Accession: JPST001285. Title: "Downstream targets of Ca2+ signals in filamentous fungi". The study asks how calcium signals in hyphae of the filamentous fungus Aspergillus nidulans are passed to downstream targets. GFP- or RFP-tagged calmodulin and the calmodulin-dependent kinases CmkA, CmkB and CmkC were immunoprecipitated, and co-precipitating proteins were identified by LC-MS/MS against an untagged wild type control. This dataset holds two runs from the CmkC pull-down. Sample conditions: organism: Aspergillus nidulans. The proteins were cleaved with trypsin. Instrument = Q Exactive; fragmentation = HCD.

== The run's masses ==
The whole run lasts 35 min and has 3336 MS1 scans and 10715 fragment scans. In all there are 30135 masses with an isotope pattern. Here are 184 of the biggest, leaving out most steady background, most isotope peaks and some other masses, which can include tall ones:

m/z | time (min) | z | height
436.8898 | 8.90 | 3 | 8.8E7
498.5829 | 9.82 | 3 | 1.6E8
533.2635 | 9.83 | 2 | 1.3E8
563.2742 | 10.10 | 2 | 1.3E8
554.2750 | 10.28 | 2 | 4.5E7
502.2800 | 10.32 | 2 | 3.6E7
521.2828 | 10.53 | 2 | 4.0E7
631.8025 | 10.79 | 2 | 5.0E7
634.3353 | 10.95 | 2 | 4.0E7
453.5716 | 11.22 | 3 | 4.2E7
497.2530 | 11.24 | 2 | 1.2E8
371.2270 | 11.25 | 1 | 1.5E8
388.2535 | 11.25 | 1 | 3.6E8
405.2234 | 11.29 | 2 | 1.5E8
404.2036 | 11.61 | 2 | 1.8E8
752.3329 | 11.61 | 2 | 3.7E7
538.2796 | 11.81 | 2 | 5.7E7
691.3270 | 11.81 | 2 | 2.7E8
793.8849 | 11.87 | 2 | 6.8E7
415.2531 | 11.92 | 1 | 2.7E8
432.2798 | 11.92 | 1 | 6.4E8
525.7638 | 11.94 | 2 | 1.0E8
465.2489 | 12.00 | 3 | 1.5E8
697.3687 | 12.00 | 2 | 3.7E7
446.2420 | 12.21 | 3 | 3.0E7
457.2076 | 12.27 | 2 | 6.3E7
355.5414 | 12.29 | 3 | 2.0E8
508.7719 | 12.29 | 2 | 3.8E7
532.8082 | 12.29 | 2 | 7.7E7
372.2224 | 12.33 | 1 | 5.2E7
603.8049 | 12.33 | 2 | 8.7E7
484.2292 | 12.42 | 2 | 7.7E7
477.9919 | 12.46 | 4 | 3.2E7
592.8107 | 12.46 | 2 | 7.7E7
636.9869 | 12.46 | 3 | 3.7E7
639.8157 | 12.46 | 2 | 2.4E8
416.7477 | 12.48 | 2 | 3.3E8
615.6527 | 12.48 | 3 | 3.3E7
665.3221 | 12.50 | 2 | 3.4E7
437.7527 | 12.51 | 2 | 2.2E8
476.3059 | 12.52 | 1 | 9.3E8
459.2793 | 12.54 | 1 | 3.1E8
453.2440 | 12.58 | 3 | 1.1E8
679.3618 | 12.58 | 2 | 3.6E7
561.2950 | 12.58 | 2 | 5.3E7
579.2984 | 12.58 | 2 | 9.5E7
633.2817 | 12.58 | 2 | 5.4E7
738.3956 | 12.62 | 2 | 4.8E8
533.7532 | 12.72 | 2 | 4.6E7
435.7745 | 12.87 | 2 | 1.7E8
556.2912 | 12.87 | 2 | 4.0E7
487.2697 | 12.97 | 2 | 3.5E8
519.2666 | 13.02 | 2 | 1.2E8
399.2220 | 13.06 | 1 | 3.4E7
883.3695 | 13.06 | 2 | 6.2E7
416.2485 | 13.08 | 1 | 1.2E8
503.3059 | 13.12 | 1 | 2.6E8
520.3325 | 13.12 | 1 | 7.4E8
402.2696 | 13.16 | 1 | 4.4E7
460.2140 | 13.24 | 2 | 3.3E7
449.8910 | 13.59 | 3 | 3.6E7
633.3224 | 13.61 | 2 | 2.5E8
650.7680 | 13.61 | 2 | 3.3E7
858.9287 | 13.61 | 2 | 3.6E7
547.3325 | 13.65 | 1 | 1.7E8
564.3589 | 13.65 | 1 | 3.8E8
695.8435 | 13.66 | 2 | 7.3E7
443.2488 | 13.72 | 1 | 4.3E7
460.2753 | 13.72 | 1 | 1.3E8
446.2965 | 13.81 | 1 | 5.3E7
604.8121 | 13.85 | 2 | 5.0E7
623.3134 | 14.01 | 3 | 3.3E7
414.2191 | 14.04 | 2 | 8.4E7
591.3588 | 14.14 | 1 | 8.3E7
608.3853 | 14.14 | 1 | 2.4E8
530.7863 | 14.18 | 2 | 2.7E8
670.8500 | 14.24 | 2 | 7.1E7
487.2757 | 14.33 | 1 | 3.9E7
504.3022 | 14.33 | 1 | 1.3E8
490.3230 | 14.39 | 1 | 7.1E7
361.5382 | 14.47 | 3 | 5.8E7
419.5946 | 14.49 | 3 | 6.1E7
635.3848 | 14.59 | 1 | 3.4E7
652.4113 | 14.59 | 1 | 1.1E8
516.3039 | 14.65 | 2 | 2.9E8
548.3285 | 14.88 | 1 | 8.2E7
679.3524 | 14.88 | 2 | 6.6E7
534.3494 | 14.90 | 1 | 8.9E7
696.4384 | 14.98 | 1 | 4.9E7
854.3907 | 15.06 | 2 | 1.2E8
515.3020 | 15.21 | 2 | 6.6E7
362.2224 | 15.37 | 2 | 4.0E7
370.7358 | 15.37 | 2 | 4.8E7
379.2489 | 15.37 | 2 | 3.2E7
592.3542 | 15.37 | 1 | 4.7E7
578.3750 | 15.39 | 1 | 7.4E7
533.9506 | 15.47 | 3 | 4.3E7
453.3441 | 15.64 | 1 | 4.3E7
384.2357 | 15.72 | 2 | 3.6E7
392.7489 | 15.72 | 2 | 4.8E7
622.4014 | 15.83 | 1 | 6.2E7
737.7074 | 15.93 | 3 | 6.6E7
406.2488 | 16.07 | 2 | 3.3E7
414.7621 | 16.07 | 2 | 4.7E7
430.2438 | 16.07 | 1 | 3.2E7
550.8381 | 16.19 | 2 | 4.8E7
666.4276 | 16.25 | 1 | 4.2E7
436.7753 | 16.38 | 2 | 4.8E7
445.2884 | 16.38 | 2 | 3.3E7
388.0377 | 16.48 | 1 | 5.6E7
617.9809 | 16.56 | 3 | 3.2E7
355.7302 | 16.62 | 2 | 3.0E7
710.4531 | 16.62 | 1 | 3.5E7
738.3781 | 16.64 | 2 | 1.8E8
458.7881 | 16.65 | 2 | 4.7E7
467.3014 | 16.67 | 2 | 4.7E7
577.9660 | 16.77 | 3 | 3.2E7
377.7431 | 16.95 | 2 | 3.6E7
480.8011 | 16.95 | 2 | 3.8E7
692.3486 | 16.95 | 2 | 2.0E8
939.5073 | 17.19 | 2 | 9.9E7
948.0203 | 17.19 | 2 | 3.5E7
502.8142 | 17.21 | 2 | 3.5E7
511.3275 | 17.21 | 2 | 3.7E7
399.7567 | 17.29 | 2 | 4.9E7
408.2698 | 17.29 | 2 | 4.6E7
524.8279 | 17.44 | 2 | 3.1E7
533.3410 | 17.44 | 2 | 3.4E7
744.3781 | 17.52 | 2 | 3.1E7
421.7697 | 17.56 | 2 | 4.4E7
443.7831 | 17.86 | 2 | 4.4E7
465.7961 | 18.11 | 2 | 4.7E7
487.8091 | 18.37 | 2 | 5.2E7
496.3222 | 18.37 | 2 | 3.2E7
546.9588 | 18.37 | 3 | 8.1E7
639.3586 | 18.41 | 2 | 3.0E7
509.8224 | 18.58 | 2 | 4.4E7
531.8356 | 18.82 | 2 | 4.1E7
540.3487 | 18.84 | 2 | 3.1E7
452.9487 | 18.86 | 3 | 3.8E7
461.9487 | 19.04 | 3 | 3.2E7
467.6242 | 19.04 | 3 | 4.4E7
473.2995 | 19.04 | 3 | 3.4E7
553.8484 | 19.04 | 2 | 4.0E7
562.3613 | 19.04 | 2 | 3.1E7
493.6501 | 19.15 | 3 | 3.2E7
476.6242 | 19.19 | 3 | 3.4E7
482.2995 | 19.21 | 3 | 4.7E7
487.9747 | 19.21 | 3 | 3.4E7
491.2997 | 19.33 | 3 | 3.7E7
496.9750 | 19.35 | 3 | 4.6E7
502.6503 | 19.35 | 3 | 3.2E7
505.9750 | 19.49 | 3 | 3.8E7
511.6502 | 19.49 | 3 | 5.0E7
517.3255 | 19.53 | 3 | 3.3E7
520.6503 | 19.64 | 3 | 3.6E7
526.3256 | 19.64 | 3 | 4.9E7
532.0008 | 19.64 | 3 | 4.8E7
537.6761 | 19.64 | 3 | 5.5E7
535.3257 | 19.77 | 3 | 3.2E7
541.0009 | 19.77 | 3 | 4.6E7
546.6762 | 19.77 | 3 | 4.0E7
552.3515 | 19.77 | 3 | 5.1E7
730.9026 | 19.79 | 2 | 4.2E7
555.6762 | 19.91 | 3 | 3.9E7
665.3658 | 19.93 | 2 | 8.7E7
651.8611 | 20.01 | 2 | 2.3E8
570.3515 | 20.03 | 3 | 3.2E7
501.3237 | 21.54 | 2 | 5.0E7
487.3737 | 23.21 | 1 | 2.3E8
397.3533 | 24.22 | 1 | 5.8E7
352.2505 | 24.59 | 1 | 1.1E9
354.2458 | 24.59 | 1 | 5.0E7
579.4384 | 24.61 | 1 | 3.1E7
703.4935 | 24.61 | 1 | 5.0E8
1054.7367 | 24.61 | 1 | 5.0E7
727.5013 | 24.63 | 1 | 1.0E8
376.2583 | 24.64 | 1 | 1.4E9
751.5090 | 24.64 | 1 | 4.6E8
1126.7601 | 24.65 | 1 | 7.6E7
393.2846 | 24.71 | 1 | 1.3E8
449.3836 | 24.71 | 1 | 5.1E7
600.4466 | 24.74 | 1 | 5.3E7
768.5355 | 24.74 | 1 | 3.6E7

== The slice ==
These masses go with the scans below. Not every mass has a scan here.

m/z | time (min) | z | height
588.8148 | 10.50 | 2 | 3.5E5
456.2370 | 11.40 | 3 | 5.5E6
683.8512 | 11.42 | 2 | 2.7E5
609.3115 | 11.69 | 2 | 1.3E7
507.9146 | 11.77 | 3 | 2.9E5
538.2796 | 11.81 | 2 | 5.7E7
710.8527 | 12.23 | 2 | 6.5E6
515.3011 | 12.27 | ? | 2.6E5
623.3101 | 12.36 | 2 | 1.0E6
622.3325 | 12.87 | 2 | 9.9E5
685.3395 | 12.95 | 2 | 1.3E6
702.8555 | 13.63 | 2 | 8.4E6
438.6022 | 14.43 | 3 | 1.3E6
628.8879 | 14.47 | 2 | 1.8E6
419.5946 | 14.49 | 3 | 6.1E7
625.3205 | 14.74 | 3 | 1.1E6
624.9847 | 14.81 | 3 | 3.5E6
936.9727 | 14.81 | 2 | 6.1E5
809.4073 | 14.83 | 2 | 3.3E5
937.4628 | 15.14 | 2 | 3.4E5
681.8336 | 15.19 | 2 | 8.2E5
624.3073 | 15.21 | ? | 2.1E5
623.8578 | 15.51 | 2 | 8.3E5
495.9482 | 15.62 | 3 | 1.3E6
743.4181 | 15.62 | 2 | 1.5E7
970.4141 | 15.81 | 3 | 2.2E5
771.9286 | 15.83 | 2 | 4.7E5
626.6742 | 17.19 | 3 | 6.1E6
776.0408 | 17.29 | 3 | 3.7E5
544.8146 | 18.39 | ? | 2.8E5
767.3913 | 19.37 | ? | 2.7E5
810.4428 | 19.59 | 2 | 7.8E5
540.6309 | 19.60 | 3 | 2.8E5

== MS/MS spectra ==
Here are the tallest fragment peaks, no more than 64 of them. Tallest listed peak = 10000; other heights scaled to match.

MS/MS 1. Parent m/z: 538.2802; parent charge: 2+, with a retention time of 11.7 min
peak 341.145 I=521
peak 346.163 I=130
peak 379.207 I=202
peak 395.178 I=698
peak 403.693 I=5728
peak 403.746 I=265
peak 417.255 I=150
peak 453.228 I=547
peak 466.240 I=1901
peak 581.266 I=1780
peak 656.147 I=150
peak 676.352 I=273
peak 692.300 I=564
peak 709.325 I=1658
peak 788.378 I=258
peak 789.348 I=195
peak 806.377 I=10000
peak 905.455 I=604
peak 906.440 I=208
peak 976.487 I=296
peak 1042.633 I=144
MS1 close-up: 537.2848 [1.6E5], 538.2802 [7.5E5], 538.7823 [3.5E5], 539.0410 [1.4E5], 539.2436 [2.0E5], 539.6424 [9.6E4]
Ions assigned:
341.145 → internal PQD
346.163 → y6-H2O^2+
379.207 → y3
395.178 → y7-NH3^2+
403.693 → y7^2+
453.228 → y8^2+
466.240 → y4
581.266 → y5
692.300 → y6-NH3
709.325 → y6
789.348 → y7-NH3
806.377 → y7
976.487 → y9
First choice: VAVPQDSGFR (0.99)

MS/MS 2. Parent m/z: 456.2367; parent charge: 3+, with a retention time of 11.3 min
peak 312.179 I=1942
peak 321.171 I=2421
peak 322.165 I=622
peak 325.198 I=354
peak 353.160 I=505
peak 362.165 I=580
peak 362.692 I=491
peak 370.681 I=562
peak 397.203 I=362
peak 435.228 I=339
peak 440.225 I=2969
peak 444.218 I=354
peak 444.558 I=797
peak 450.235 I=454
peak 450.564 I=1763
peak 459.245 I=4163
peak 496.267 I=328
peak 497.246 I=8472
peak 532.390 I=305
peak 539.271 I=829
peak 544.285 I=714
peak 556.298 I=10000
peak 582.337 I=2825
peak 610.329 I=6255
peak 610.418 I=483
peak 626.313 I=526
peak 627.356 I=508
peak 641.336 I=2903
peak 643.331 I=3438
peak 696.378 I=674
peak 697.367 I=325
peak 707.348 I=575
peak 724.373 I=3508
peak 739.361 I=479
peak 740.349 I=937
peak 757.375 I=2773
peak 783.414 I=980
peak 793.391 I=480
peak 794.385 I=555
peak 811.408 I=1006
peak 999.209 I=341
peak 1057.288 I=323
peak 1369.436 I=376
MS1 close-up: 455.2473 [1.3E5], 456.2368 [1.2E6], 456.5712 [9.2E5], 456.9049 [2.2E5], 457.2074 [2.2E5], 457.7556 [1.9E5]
Ions assigned:
312.179 → y2
322.165 → y5^2+
325.198 → b3
362.692 → b7^2+
370.681 → y6-NH3^2+
397.203 → b8-H2O^2+
440.225 → b4
450.235 → precursor-H2O^3+
450.564 → precursor-NH3^3+
459.245 → y3
497.246 → b5
539.271 → y4-NH3
556.298 → y4
582.337 → a6
610.329 → b6
643.331 → y5
696.378 → a7
707.348 → b7-NH3
724.373 → b7
739.361 → y6-H2O
740.349 → y6-NH3
757.375 → y6
783.414 → a8
793.391 → b8-H2O
794.385 → b8-NH3
811.408 → b8
First choice: RPADGLNSPFHR (0.99)

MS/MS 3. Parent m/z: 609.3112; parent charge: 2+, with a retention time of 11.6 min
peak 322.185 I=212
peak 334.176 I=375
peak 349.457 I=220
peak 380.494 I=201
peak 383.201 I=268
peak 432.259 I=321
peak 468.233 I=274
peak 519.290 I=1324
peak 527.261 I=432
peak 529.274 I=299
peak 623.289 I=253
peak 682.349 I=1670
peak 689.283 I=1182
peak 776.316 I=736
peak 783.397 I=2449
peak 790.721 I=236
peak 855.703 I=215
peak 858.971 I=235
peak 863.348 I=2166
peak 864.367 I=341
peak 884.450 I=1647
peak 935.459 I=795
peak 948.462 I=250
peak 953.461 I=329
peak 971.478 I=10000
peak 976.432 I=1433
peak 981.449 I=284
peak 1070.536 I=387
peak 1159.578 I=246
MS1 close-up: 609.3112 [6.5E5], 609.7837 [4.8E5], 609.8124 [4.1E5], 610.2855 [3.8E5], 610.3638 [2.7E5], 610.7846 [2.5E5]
Ions assigned:
334.176 → b3
383.201 → y7-H2O^2+
432.259 → y4
519.290 → y5
527.261 → y10-NH3^2+
682.349 → y6
783.397 → y7
884.450 → y8
953.461 → y9-H2O
971.478 → y9
1070.536 → y10
First choice: FVSTTYSGVTR (0.99)

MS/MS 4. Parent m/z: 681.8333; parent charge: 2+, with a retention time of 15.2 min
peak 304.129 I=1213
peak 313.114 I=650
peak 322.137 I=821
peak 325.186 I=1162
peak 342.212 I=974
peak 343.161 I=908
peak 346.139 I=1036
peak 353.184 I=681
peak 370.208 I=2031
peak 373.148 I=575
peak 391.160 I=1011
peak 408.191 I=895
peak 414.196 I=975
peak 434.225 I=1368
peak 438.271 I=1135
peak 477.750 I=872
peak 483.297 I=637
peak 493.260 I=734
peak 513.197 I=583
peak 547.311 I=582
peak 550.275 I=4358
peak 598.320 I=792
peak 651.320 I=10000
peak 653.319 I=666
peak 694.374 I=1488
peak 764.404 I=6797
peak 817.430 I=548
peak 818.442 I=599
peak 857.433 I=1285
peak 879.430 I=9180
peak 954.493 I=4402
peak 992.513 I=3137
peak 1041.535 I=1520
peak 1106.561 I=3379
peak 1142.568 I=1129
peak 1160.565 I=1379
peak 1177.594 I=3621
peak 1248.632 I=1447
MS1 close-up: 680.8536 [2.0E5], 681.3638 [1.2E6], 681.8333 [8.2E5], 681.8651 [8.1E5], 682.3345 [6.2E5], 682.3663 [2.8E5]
Ions assigned:
304.129 → b3-H2O
322.137 → b3
391.160 → b4-H2O
408.191 → internal PYF
434.225 → y4
477.750 → y8^2+
547.311 → y5
653.319 → y11^2+
694.374 → y6
857.433 → y7
954.493 → y8
1041.535 → y9
1142.568 → y10
First choice: GYTSPYFITDAK (0.99)

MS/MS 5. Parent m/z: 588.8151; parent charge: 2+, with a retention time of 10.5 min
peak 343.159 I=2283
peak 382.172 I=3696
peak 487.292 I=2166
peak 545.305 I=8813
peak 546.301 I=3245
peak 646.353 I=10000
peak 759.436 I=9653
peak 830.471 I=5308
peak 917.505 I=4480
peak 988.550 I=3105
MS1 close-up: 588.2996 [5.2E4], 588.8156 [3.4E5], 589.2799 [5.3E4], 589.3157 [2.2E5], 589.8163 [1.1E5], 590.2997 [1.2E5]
Ions assigned:
646.353 → y6
759.436 → y7
830.471 → y8
917.505 → y9
988.550 → y10
First choice: TSASALVRGDTV (0.90)

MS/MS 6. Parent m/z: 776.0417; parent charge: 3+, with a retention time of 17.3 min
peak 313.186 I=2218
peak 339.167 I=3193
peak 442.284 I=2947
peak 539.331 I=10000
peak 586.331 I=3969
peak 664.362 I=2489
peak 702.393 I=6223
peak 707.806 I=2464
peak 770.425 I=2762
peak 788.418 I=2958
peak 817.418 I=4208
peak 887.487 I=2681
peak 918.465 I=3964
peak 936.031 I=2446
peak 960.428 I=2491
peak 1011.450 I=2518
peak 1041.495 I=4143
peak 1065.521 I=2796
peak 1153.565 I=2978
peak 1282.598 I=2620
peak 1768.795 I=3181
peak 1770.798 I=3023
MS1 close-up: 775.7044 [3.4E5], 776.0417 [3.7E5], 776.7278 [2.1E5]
Ions assigned:
313.186 → internal PSK
539.331 → y5
702.393 → y6
817.418 → y7
918.465 → y8
1065.521 → y9
1768.795 → y15
First choice: MIPSKPMC[Carbamidomethyl]VESFTDYPPLGR with an M+1 precursor (0.90)

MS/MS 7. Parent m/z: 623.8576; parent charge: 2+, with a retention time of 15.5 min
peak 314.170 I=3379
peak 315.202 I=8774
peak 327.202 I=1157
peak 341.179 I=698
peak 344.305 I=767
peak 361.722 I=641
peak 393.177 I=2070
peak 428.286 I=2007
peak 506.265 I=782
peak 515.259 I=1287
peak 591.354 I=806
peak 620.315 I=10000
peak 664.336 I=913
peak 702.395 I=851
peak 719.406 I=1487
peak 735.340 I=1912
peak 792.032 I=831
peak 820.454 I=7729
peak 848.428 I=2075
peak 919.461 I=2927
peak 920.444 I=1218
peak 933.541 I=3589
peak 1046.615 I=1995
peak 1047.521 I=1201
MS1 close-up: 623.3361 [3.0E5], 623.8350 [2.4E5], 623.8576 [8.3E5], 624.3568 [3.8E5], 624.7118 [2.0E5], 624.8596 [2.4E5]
Ions assigned:
314.170 → b3
315.202 → y3
393.177 → internal TQY
428.286 → y4
591.354 → y5
719.406 → y6
820.454 → y7
933.541 → y8
1046.615 → y9
First choice: AEIITQYLPAK (0.99)

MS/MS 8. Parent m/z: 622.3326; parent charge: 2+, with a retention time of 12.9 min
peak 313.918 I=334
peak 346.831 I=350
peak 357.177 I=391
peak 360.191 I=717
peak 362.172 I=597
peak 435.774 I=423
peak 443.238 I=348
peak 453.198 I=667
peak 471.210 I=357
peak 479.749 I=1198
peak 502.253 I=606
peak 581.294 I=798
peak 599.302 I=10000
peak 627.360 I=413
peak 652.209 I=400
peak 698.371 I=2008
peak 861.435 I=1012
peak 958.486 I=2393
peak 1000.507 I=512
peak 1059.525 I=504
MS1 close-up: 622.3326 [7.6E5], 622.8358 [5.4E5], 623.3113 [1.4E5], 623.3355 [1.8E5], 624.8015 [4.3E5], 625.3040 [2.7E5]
Ions assigned:
360.191 → internal PYV
362.172 → internal TPY
453.198 → internal PPEE
479.749 → y8^2+
502.253 → y4
581.294 → y5-H2O
599.302 → y5
698.371 → y6
861.435 → y7
958.486 → y8
1059.525 → y9
First choice: ALTPYVPPEEK (0.99)

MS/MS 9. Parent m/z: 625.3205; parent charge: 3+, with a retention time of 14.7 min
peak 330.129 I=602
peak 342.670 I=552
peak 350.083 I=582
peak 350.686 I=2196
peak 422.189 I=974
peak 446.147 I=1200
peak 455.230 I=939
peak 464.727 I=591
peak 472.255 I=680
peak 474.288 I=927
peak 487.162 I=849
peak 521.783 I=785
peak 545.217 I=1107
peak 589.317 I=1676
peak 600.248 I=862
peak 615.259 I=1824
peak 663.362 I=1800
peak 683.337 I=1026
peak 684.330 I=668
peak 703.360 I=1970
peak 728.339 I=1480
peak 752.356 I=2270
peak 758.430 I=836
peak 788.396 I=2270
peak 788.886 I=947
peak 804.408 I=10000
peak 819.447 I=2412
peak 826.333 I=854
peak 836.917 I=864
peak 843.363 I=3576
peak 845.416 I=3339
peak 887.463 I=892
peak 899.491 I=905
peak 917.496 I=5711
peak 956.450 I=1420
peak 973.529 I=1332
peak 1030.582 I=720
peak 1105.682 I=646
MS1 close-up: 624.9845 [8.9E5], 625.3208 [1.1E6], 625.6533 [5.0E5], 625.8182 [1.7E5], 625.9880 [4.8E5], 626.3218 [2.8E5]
Ions assigned:
330.129 → internal DDV
422.189 → b7^2+
474.288 → y4
487.162 → internal PDNC[Carbamidomethyl]
589.317 → y5
600.248 → internal PDNC[Carbamidomethyl]L
683.337 → b6
703.360 → y6
804.408 → y7
826.333 → b7-NH3
843.363 → b7
899.491 → y8-H2O
917.496 → y8
956.450 → b8
1030.582 → y9
First choice: DIKPDNC[Carbamidomethyl]LITNDDVLK with an M+1 precursor (0.90)

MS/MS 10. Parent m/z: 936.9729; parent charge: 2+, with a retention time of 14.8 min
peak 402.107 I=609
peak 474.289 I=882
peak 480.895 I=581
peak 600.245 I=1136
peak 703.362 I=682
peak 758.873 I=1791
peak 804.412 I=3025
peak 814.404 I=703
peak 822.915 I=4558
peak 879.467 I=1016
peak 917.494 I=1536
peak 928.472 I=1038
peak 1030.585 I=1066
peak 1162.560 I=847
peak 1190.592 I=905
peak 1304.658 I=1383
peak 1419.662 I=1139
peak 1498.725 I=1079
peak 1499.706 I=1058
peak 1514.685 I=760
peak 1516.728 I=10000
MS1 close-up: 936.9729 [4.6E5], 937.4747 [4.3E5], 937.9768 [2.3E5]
Ions assigned:
474.289 → y4
600.245 → internal PDNC[Carbamidomethyl]L
703.362 → y6
758.873 → y13^2+
804.412 → y7
814.404 → y14-NH3^2+
822.915 → y14^2+
879.467 → y15^2+
917.494 → y8
928.472 → precursor-NH3^2+
1030.585 → y9
1190.592 → y10
1304.658 → y11
1419.662 → y12
1498.725 → y13-H2O
1499.706 → y13-NH3
1514.685 → b13
1516.728 → y13
First choice: DIKPDNC[Carbamidomethyl]LITNDDVLK (0.99)

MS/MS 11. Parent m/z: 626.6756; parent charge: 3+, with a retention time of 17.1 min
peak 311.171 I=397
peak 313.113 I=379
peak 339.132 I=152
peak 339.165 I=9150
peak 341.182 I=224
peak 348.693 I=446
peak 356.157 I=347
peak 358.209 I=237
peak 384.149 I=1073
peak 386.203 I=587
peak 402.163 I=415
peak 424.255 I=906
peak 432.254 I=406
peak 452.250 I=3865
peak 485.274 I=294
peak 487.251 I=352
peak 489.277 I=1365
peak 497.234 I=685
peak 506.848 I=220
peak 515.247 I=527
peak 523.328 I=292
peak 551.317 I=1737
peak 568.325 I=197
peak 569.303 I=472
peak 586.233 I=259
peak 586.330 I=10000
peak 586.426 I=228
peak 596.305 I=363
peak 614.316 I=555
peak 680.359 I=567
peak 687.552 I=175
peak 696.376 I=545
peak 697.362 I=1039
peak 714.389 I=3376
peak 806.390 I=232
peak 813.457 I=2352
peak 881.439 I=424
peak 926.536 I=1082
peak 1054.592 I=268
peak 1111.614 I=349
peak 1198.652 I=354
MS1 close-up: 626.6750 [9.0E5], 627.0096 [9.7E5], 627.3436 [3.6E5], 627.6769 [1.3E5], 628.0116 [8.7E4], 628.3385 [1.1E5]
Ions assigned: -
First choice: unidentified

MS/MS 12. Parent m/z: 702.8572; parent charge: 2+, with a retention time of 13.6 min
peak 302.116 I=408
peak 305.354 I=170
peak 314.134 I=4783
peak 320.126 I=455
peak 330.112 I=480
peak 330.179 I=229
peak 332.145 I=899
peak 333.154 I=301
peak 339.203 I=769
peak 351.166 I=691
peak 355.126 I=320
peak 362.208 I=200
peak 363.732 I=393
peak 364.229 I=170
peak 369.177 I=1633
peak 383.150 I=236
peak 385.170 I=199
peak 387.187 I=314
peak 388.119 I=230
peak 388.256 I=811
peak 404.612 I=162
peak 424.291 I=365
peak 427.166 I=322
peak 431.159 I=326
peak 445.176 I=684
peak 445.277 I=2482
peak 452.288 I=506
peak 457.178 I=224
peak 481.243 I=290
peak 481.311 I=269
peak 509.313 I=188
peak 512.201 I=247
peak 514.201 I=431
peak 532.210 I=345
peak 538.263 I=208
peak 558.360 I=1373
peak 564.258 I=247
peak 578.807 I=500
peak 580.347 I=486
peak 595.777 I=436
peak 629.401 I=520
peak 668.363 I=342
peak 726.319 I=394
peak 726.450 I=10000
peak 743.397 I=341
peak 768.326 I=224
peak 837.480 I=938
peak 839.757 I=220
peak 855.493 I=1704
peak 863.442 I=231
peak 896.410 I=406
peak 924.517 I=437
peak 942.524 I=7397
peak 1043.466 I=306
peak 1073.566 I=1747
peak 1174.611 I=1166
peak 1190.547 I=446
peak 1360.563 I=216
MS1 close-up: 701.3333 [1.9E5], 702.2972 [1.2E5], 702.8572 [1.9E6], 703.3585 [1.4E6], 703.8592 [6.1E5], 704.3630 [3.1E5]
Ions assigned:
302.116 → internal TMS-H2O
314.134 → b3-H2O
320.126 → internal TMS
332.145 → b3
339.203 → internal PALG
363.732 → y8^2+
385.170 → internal SEPA
388.256 → y4
445.176 → b4-H2O
445.277 → y5
452.288 → internal PALGI
532.210 → b5-H2O
558.360 → y6
578.807 → y12-H2O^2+
629.401 → y7
726.450 → y8
837.480 → y9-H2O
855.493 → y9
924.517 → y10-H2O
942.524 → y10
1073.566 → y11
1174.611 → y12
First choice: ETTMSEPALGIGAK (0.99)

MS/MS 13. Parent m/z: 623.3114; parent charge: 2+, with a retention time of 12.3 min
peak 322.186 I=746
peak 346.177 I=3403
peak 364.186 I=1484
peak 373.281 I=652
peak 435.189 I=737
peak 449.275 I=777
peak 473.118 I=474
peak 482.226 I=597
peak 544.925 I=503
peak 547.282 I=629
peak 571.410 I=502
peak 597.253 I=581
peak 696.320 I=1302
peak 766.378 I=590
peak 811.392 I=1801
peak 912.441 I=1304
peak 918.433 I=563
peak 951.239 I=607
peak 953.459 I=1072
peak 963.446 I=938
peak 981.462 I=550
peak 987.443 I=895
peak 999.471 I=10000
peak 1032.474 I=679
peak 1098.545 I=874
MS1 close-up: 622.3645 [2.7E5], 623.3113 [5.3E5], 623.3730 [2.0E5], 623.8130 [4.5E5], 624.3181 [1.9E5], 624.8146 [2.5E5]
Ions assigned:
435.189 → internal YS[Formyl]GV
547.282 → y5
811.392 → y7
912.441 → y8
981.462 → y9-H2O
999.471 → y9
1098.545 → y10
First choice: FVSTTYS[Formyl]GVTR (0.45); or FVSTTYSGVT[Formyl]R (0.40)
Same sequence; the site is what is uncertain.

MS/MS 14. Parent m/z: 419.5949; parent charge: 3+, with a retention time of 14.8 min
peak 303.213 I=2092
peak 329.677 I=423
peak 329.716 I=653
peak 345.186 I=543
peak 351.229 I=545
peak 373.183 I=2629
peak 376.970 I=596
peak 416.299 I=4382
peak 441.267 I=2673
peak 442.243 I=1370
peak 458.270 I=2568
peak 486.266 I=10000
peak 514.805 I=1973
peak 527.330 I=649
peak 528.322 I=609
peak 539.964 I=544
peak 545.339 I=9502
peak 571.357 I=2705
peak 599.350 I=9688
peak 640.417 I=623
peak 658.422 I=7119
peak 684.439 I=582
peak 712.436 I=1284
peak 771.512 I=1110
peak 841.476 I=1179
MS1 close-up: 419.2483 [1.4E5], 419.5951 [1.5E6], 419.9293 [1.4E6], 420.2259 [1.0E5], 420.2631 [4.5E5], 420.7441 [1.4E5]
Ions assigned:
303.213 → y2
329.716 → y5^2+
345.186 → a3
373.183 → b3
416.299 → y3
458.270 → a4
486.266 → b4
527.330 → y4-H2O
545.339 → y4
571.357 → a5
599.350 → b5
640.417 → y5-H2O
658.422 → y5
684.439 → a6
712.436 → b6
771.512 → y6
841.476 → b7
First choice: RDTLLLELKR (0.99)

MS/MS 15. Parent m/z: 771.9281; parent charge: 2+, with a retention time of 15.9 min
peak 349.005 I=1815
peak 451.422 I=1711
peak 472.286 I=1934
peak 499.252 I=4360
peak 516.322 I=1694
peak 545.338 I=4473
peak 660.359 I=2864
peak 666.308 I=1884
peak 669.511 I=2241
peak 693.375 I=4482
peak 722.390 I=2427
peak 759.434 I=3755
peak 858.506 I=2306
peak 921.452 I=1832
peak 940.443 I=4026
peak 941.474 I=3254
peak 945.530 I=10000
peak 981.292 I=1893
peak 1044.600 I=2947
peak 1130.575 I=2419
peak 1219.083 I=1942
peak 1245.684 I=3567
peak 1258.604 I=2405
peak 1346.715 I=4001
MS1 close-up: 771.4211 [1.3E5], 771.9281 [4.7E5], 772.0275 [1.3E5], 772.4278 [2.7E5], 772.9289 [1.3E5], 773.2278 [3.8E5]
Ions assigned: -
First choice: unidentified

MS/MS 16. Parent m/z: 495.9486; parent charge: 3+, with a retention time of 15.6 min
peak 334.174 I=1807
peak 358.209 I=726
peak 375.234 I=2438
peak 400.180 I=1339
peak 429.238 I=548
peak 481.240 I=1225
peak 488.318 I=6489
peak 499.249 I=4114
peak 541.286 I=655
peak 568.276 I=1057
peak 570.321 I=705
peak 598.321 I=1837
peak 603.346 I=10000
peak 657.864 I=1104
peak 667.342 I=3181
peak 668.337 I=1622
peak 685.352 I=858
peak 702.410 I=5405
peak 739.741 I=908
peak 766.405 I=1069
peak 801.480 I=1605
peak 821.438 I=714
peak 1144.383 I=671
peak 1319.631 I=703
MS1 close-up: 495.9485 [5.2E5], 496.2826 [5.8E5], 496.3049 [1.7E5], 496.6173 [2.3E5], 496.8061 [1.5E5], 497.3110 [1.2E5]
Ions assigned:
358.209 → y3-NH3
375.234 → y3
400.180 → internal PTSN
481.240 → b5-H2O
488.318 → y4
499.249 → b5
570.321 → a6
598.321 → b6
603.346 → y5
667.342 → b7-H2O
685.352 → b7
702.410 → y6
766.405 → b8-H2O
801.480 → y7
First choice: VPTSNVSVVDLTVR (0.98)

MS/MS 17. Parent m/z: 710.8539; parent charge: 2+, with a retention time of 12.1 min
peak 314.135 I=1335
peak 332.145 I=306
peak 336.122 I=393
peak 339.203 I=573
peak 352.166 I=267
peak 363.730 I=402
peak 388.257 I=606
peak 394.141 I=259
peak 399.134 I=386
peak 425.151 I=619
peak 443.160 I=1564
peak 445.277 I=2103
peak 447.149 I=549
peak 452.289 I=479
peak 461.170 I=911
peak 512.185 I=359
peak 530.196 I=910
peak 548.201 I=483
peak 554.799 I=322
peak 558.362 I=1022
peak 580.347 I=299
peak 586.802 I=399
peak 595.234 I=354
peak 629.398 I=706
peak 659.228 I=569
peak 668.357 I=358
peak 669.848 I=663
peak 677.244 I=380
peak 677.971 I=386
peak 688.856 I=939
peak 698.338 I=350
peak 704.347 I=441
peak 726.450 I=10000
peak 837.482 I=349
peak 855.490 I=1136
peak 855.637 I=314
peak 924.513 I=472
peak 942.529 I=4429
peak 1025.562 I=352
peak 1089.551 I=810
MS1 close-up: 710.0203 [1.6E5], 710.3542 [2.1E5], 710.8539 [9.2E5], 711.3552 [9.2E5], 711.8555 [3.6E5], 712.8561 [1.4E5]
Relative to scan 12, the neutral mass is about 15.99 Da heavier. Recurring here: scan 12's y4, y5, y6, y7, y8, y8^2+, y9 and y10. Shifted by that mass: scan 12's y11 to 1089.551.
Ions assigned:
314.135 → b3-H2O
332.145 → b3
336.122 → internal TM[Oxidation]S
339.203 → internal PALG
363.730 → y8^2+
388.257 → y4
445.277 → y5
452.289 → internal PALGI
461.170 → b4-H2O
548.201 → b5-H2O
558.362 → y6
586.802 → y12-H2O^2+
629.398 → y7
677.244 → b6-H2O
726.450 → y8
837.482 → y9-H2O
855.490 → y9
924.513 → y10-H2O
942.529 → y10
1025.562 → y11-CH4SO
1089.551 → y11
First choice: ETTM[Oxidation]SEPALGIGAK (0.99)

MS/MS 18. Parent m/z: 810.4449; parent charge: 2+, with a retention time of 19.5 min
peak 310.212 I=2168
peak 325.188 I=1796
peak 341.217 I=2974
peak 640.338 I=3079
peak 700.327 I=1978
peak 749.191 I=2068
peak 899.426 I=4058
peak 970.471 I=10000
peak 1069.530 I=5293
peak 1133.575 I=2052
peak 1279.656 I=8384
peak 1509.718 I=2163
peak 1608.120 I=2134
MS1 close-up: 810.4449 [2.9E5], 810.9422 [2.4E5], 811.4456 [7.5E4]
Ions assigned:
310.212 → internal PLV
325.188 → internal LNP
341.217 → b3
640.338 → y11^2+
700.327 → y5
899.426 → y7
970.471 → y8
1069.530 → y9
1279.656 → y11
First choice: LLNPLVAAQNFEYK (0.90)

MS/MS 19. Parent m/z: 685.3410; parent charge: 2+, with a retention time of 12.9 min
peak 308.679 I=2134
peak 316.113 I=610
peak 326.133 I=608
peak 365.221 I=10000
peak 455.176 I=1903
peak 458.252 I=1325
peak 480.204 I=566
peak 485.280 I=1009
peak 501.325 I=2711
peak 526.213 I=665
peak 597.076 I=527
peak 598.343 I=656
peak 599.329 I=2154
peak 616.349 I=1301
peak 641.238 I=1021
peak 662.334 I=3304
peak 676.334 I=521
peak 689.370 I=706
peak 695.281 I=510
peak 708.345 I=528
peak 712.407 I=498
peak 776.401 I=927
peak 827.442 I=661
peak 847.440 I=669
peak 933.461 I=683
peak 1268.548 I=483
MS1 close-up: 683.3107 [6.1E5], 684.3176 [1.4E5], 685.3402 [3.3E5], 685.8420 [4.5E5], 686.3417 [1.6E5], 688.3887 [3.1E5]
Ions assigned: -
First choice: none found

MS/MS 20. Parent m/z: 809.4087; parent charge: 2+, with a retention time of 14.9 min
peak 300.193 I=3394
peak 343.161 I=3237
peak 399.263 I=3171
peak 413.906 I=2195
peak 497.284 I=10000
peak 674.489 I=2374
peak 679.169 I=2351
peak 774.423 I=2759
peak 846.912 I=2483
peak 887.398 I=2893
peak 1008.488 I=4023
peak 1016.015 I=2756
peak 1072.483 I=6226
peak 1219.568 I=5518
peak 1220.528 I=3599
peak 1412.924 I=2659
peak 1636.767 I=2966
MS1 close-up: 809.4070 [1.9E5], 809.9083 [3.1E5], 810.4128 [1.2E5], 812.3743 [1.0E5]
Ions assigned:
300.193 → b3
399.263 → b4
497.284 → y5
887.398 → y8
1008.488 → y10-CH4SO
1072.483 → y10
1219.568 → y11
First choice: VSLVFGQM[Oxidation]NEPPGAR (0.90)

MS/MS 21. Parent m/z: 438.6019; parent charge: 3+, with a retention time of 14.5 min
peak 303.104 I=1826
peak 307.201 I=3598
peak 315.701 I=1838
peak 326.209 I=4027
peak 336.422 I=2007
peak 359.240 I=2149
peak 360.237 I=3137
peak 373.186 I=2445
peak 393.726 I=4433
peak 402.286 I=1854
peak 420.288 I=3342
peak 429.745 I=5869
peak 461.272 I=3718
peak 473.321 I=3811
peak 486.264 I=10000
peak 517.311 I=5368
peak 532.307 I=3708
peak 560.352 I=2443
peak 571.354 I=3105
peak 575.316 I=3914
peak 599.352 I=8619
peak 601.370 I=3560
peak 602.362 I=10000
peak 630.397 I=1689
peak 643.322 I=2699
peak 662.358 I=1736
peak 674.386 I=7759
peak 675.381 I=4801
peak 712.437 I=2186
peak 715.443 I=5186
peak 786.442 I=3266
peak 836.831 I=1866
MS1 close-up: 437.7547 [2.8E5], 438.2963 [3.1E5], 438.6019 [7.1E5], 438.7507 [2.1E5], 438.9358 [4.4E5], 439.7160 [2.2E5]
Relative to scan 14, this peptide measures about 57.02 Da heavier. Recurring here: that scan's b3, b4, b5 and b6. Moved by the same mass: that scan's y2 to 360.237, y3 to 473.321, y4 to 602.362, y5 to 715.443.
Ions assigned:
360.237 → y2
373.186 → b3
473.321 → y3
486.264 → b4
571.354 → a5
599.352 → b5
602.362 → y4
712.437 → b6
715.443 → y5
First choice: RDTLLLELK[Carbamidomethyl]R (0.70)

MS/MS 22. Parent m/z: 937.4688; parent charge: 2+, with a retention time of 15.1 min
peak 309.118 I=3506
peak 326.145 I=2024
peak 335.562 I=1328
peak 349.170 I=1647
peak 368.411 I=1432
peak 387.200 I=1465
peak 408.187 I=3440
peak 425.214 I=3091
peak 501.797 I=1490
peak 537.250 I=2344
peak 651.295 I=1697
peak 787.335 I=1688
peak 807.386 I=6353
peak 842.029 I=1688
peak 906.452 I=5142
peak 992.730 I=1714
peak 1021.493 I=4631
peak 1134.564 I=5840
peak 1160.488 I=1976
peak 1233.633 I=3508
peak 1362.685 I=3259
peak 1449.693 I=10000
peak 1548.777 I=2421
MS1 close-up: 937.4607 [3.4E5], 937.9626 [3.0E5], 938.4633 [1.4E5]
Ions assigned:
309.118 → b3-NH3
326.145 → b3
349.170 → y3
408.187 → b4-NH3
425.214 → b4
537.250 → y5
651.295 → y6
807.386 → y8
906.452 → y9
1134.564 → y11
1233.633 → y12
1362.685 → y13
1449.693 → y14
1548.777 → y15
First choice: NPNVSEVLDVGVNSTSDK (0.90)

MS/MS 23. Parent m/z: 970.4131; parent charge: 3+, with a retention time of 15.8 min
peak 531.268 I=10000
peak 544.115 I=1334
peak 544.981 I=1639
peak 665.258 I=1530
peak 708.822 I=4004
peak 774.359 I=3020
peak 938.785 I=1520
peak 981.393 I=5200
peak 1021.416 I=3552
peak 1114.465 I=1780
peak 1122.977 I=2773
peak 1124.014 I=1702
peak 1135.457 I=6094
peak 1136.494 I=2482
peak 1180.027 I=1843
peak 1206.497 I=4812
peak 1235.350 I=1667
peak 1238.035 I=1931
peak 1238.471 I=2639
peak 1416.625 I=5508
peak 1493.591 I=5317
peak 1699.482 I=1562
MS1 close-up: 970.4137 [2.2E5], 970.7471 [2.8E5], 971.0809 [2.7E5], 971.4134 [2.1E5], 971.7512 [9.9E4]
Ions assigned:
531.268 → y4
665.258 → b5
708.822 → y12^2+
774.359 → y6
981.393 → b7
1021.416 → y8
1114.465 → y19-NH3^2+
1122.977 → y19^2+
1135.457 → y9
1206.497 → y10
1238.471 → b9
1416.625 → y12
1493.591 → b12
First choice: [Acetyl]-SC[Carbamidomethyl]FDLC[Carbamidomethyl]RPC[Carbamidomethyl]GPTPLANSC[Carbamidomethyl]NEPC[Carbamidomethyl]VR (0.90)

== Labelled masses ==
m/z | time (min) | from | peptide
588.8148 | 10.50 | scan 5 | TSASALVRGDTV
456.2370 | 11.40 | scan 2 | RPADGLNSPFHR
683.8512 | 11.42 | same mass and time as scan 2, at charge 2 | RPADGLNSPFHR
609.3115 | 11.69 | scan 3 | FVSTTYSGVTR
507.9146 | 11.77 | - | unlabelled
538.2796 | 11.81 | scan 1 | VAVPQDSGFR
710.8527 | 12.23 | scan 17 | ETTM[Oxidation]SEPALGIGAK
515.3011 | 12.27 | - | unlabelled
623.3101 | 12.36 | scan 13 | FVSTTYS[Formyl]GVTR (site uncertain)
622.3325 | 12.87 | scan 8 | ALTPYVPPEEK
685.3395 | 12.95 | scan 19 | unlabelled
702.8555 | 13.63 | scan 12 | ETTMSEPALGIGAK
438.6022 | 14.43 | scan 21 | RDTLLLELK[Carbamidomethyl]R (uncertain)
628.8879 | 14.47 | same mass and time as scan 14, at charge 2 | RDTLLLELKR
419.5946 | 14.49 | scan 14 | RDTLLLELKR
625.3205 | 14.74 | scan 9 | DIKPDNC[Carbamidomethyl]LITNDDVLK with an M+1 precursor
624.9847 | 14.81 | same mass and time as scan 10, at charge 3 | DIKPDNC[Carbamidomethyl]LITNDDVLK
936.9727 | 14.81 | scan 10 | DIKPDNC[Carbamidomethyl]LITNDDVLK
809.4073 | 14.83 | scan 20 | VSLVFGQM[Oxidation]NEPPGAR
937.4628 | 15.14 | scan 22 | NPNVSEVLDVGVNSTSDK
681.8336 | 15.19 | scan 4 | GYTSPYFITDAK
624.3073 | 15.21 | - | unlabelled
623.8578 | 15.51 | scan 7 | AEIITQYLPAK
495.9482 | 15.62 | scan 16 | VPTSNVSVVDLTVR
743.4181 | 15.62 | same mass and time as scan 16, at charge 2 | VPTSNVSVVDLTVR
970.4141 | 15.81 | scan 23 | [Acetyl]-SC[Carbamidomethyl]FDLC[Carbamidomethyl]RPC[Carbamidomethyl]GPTPLANSC[Carbamidomethyl]NEPC[Carbamidomethyl]VR
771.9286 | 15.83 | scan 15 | unlabelled
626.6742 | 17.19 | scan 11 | unlabelled
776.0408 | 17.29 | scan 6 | MIPSKPMC[Carbamidomethyl]VESFTDYPPLGR with an M+1 precursor
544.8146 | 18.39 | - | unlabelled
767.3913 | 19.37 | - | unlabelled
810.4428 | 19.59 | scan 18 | LLNPLVAAQNFEYK
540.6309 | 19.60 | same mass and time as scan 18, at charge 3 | LLNPLVAAQNFEYK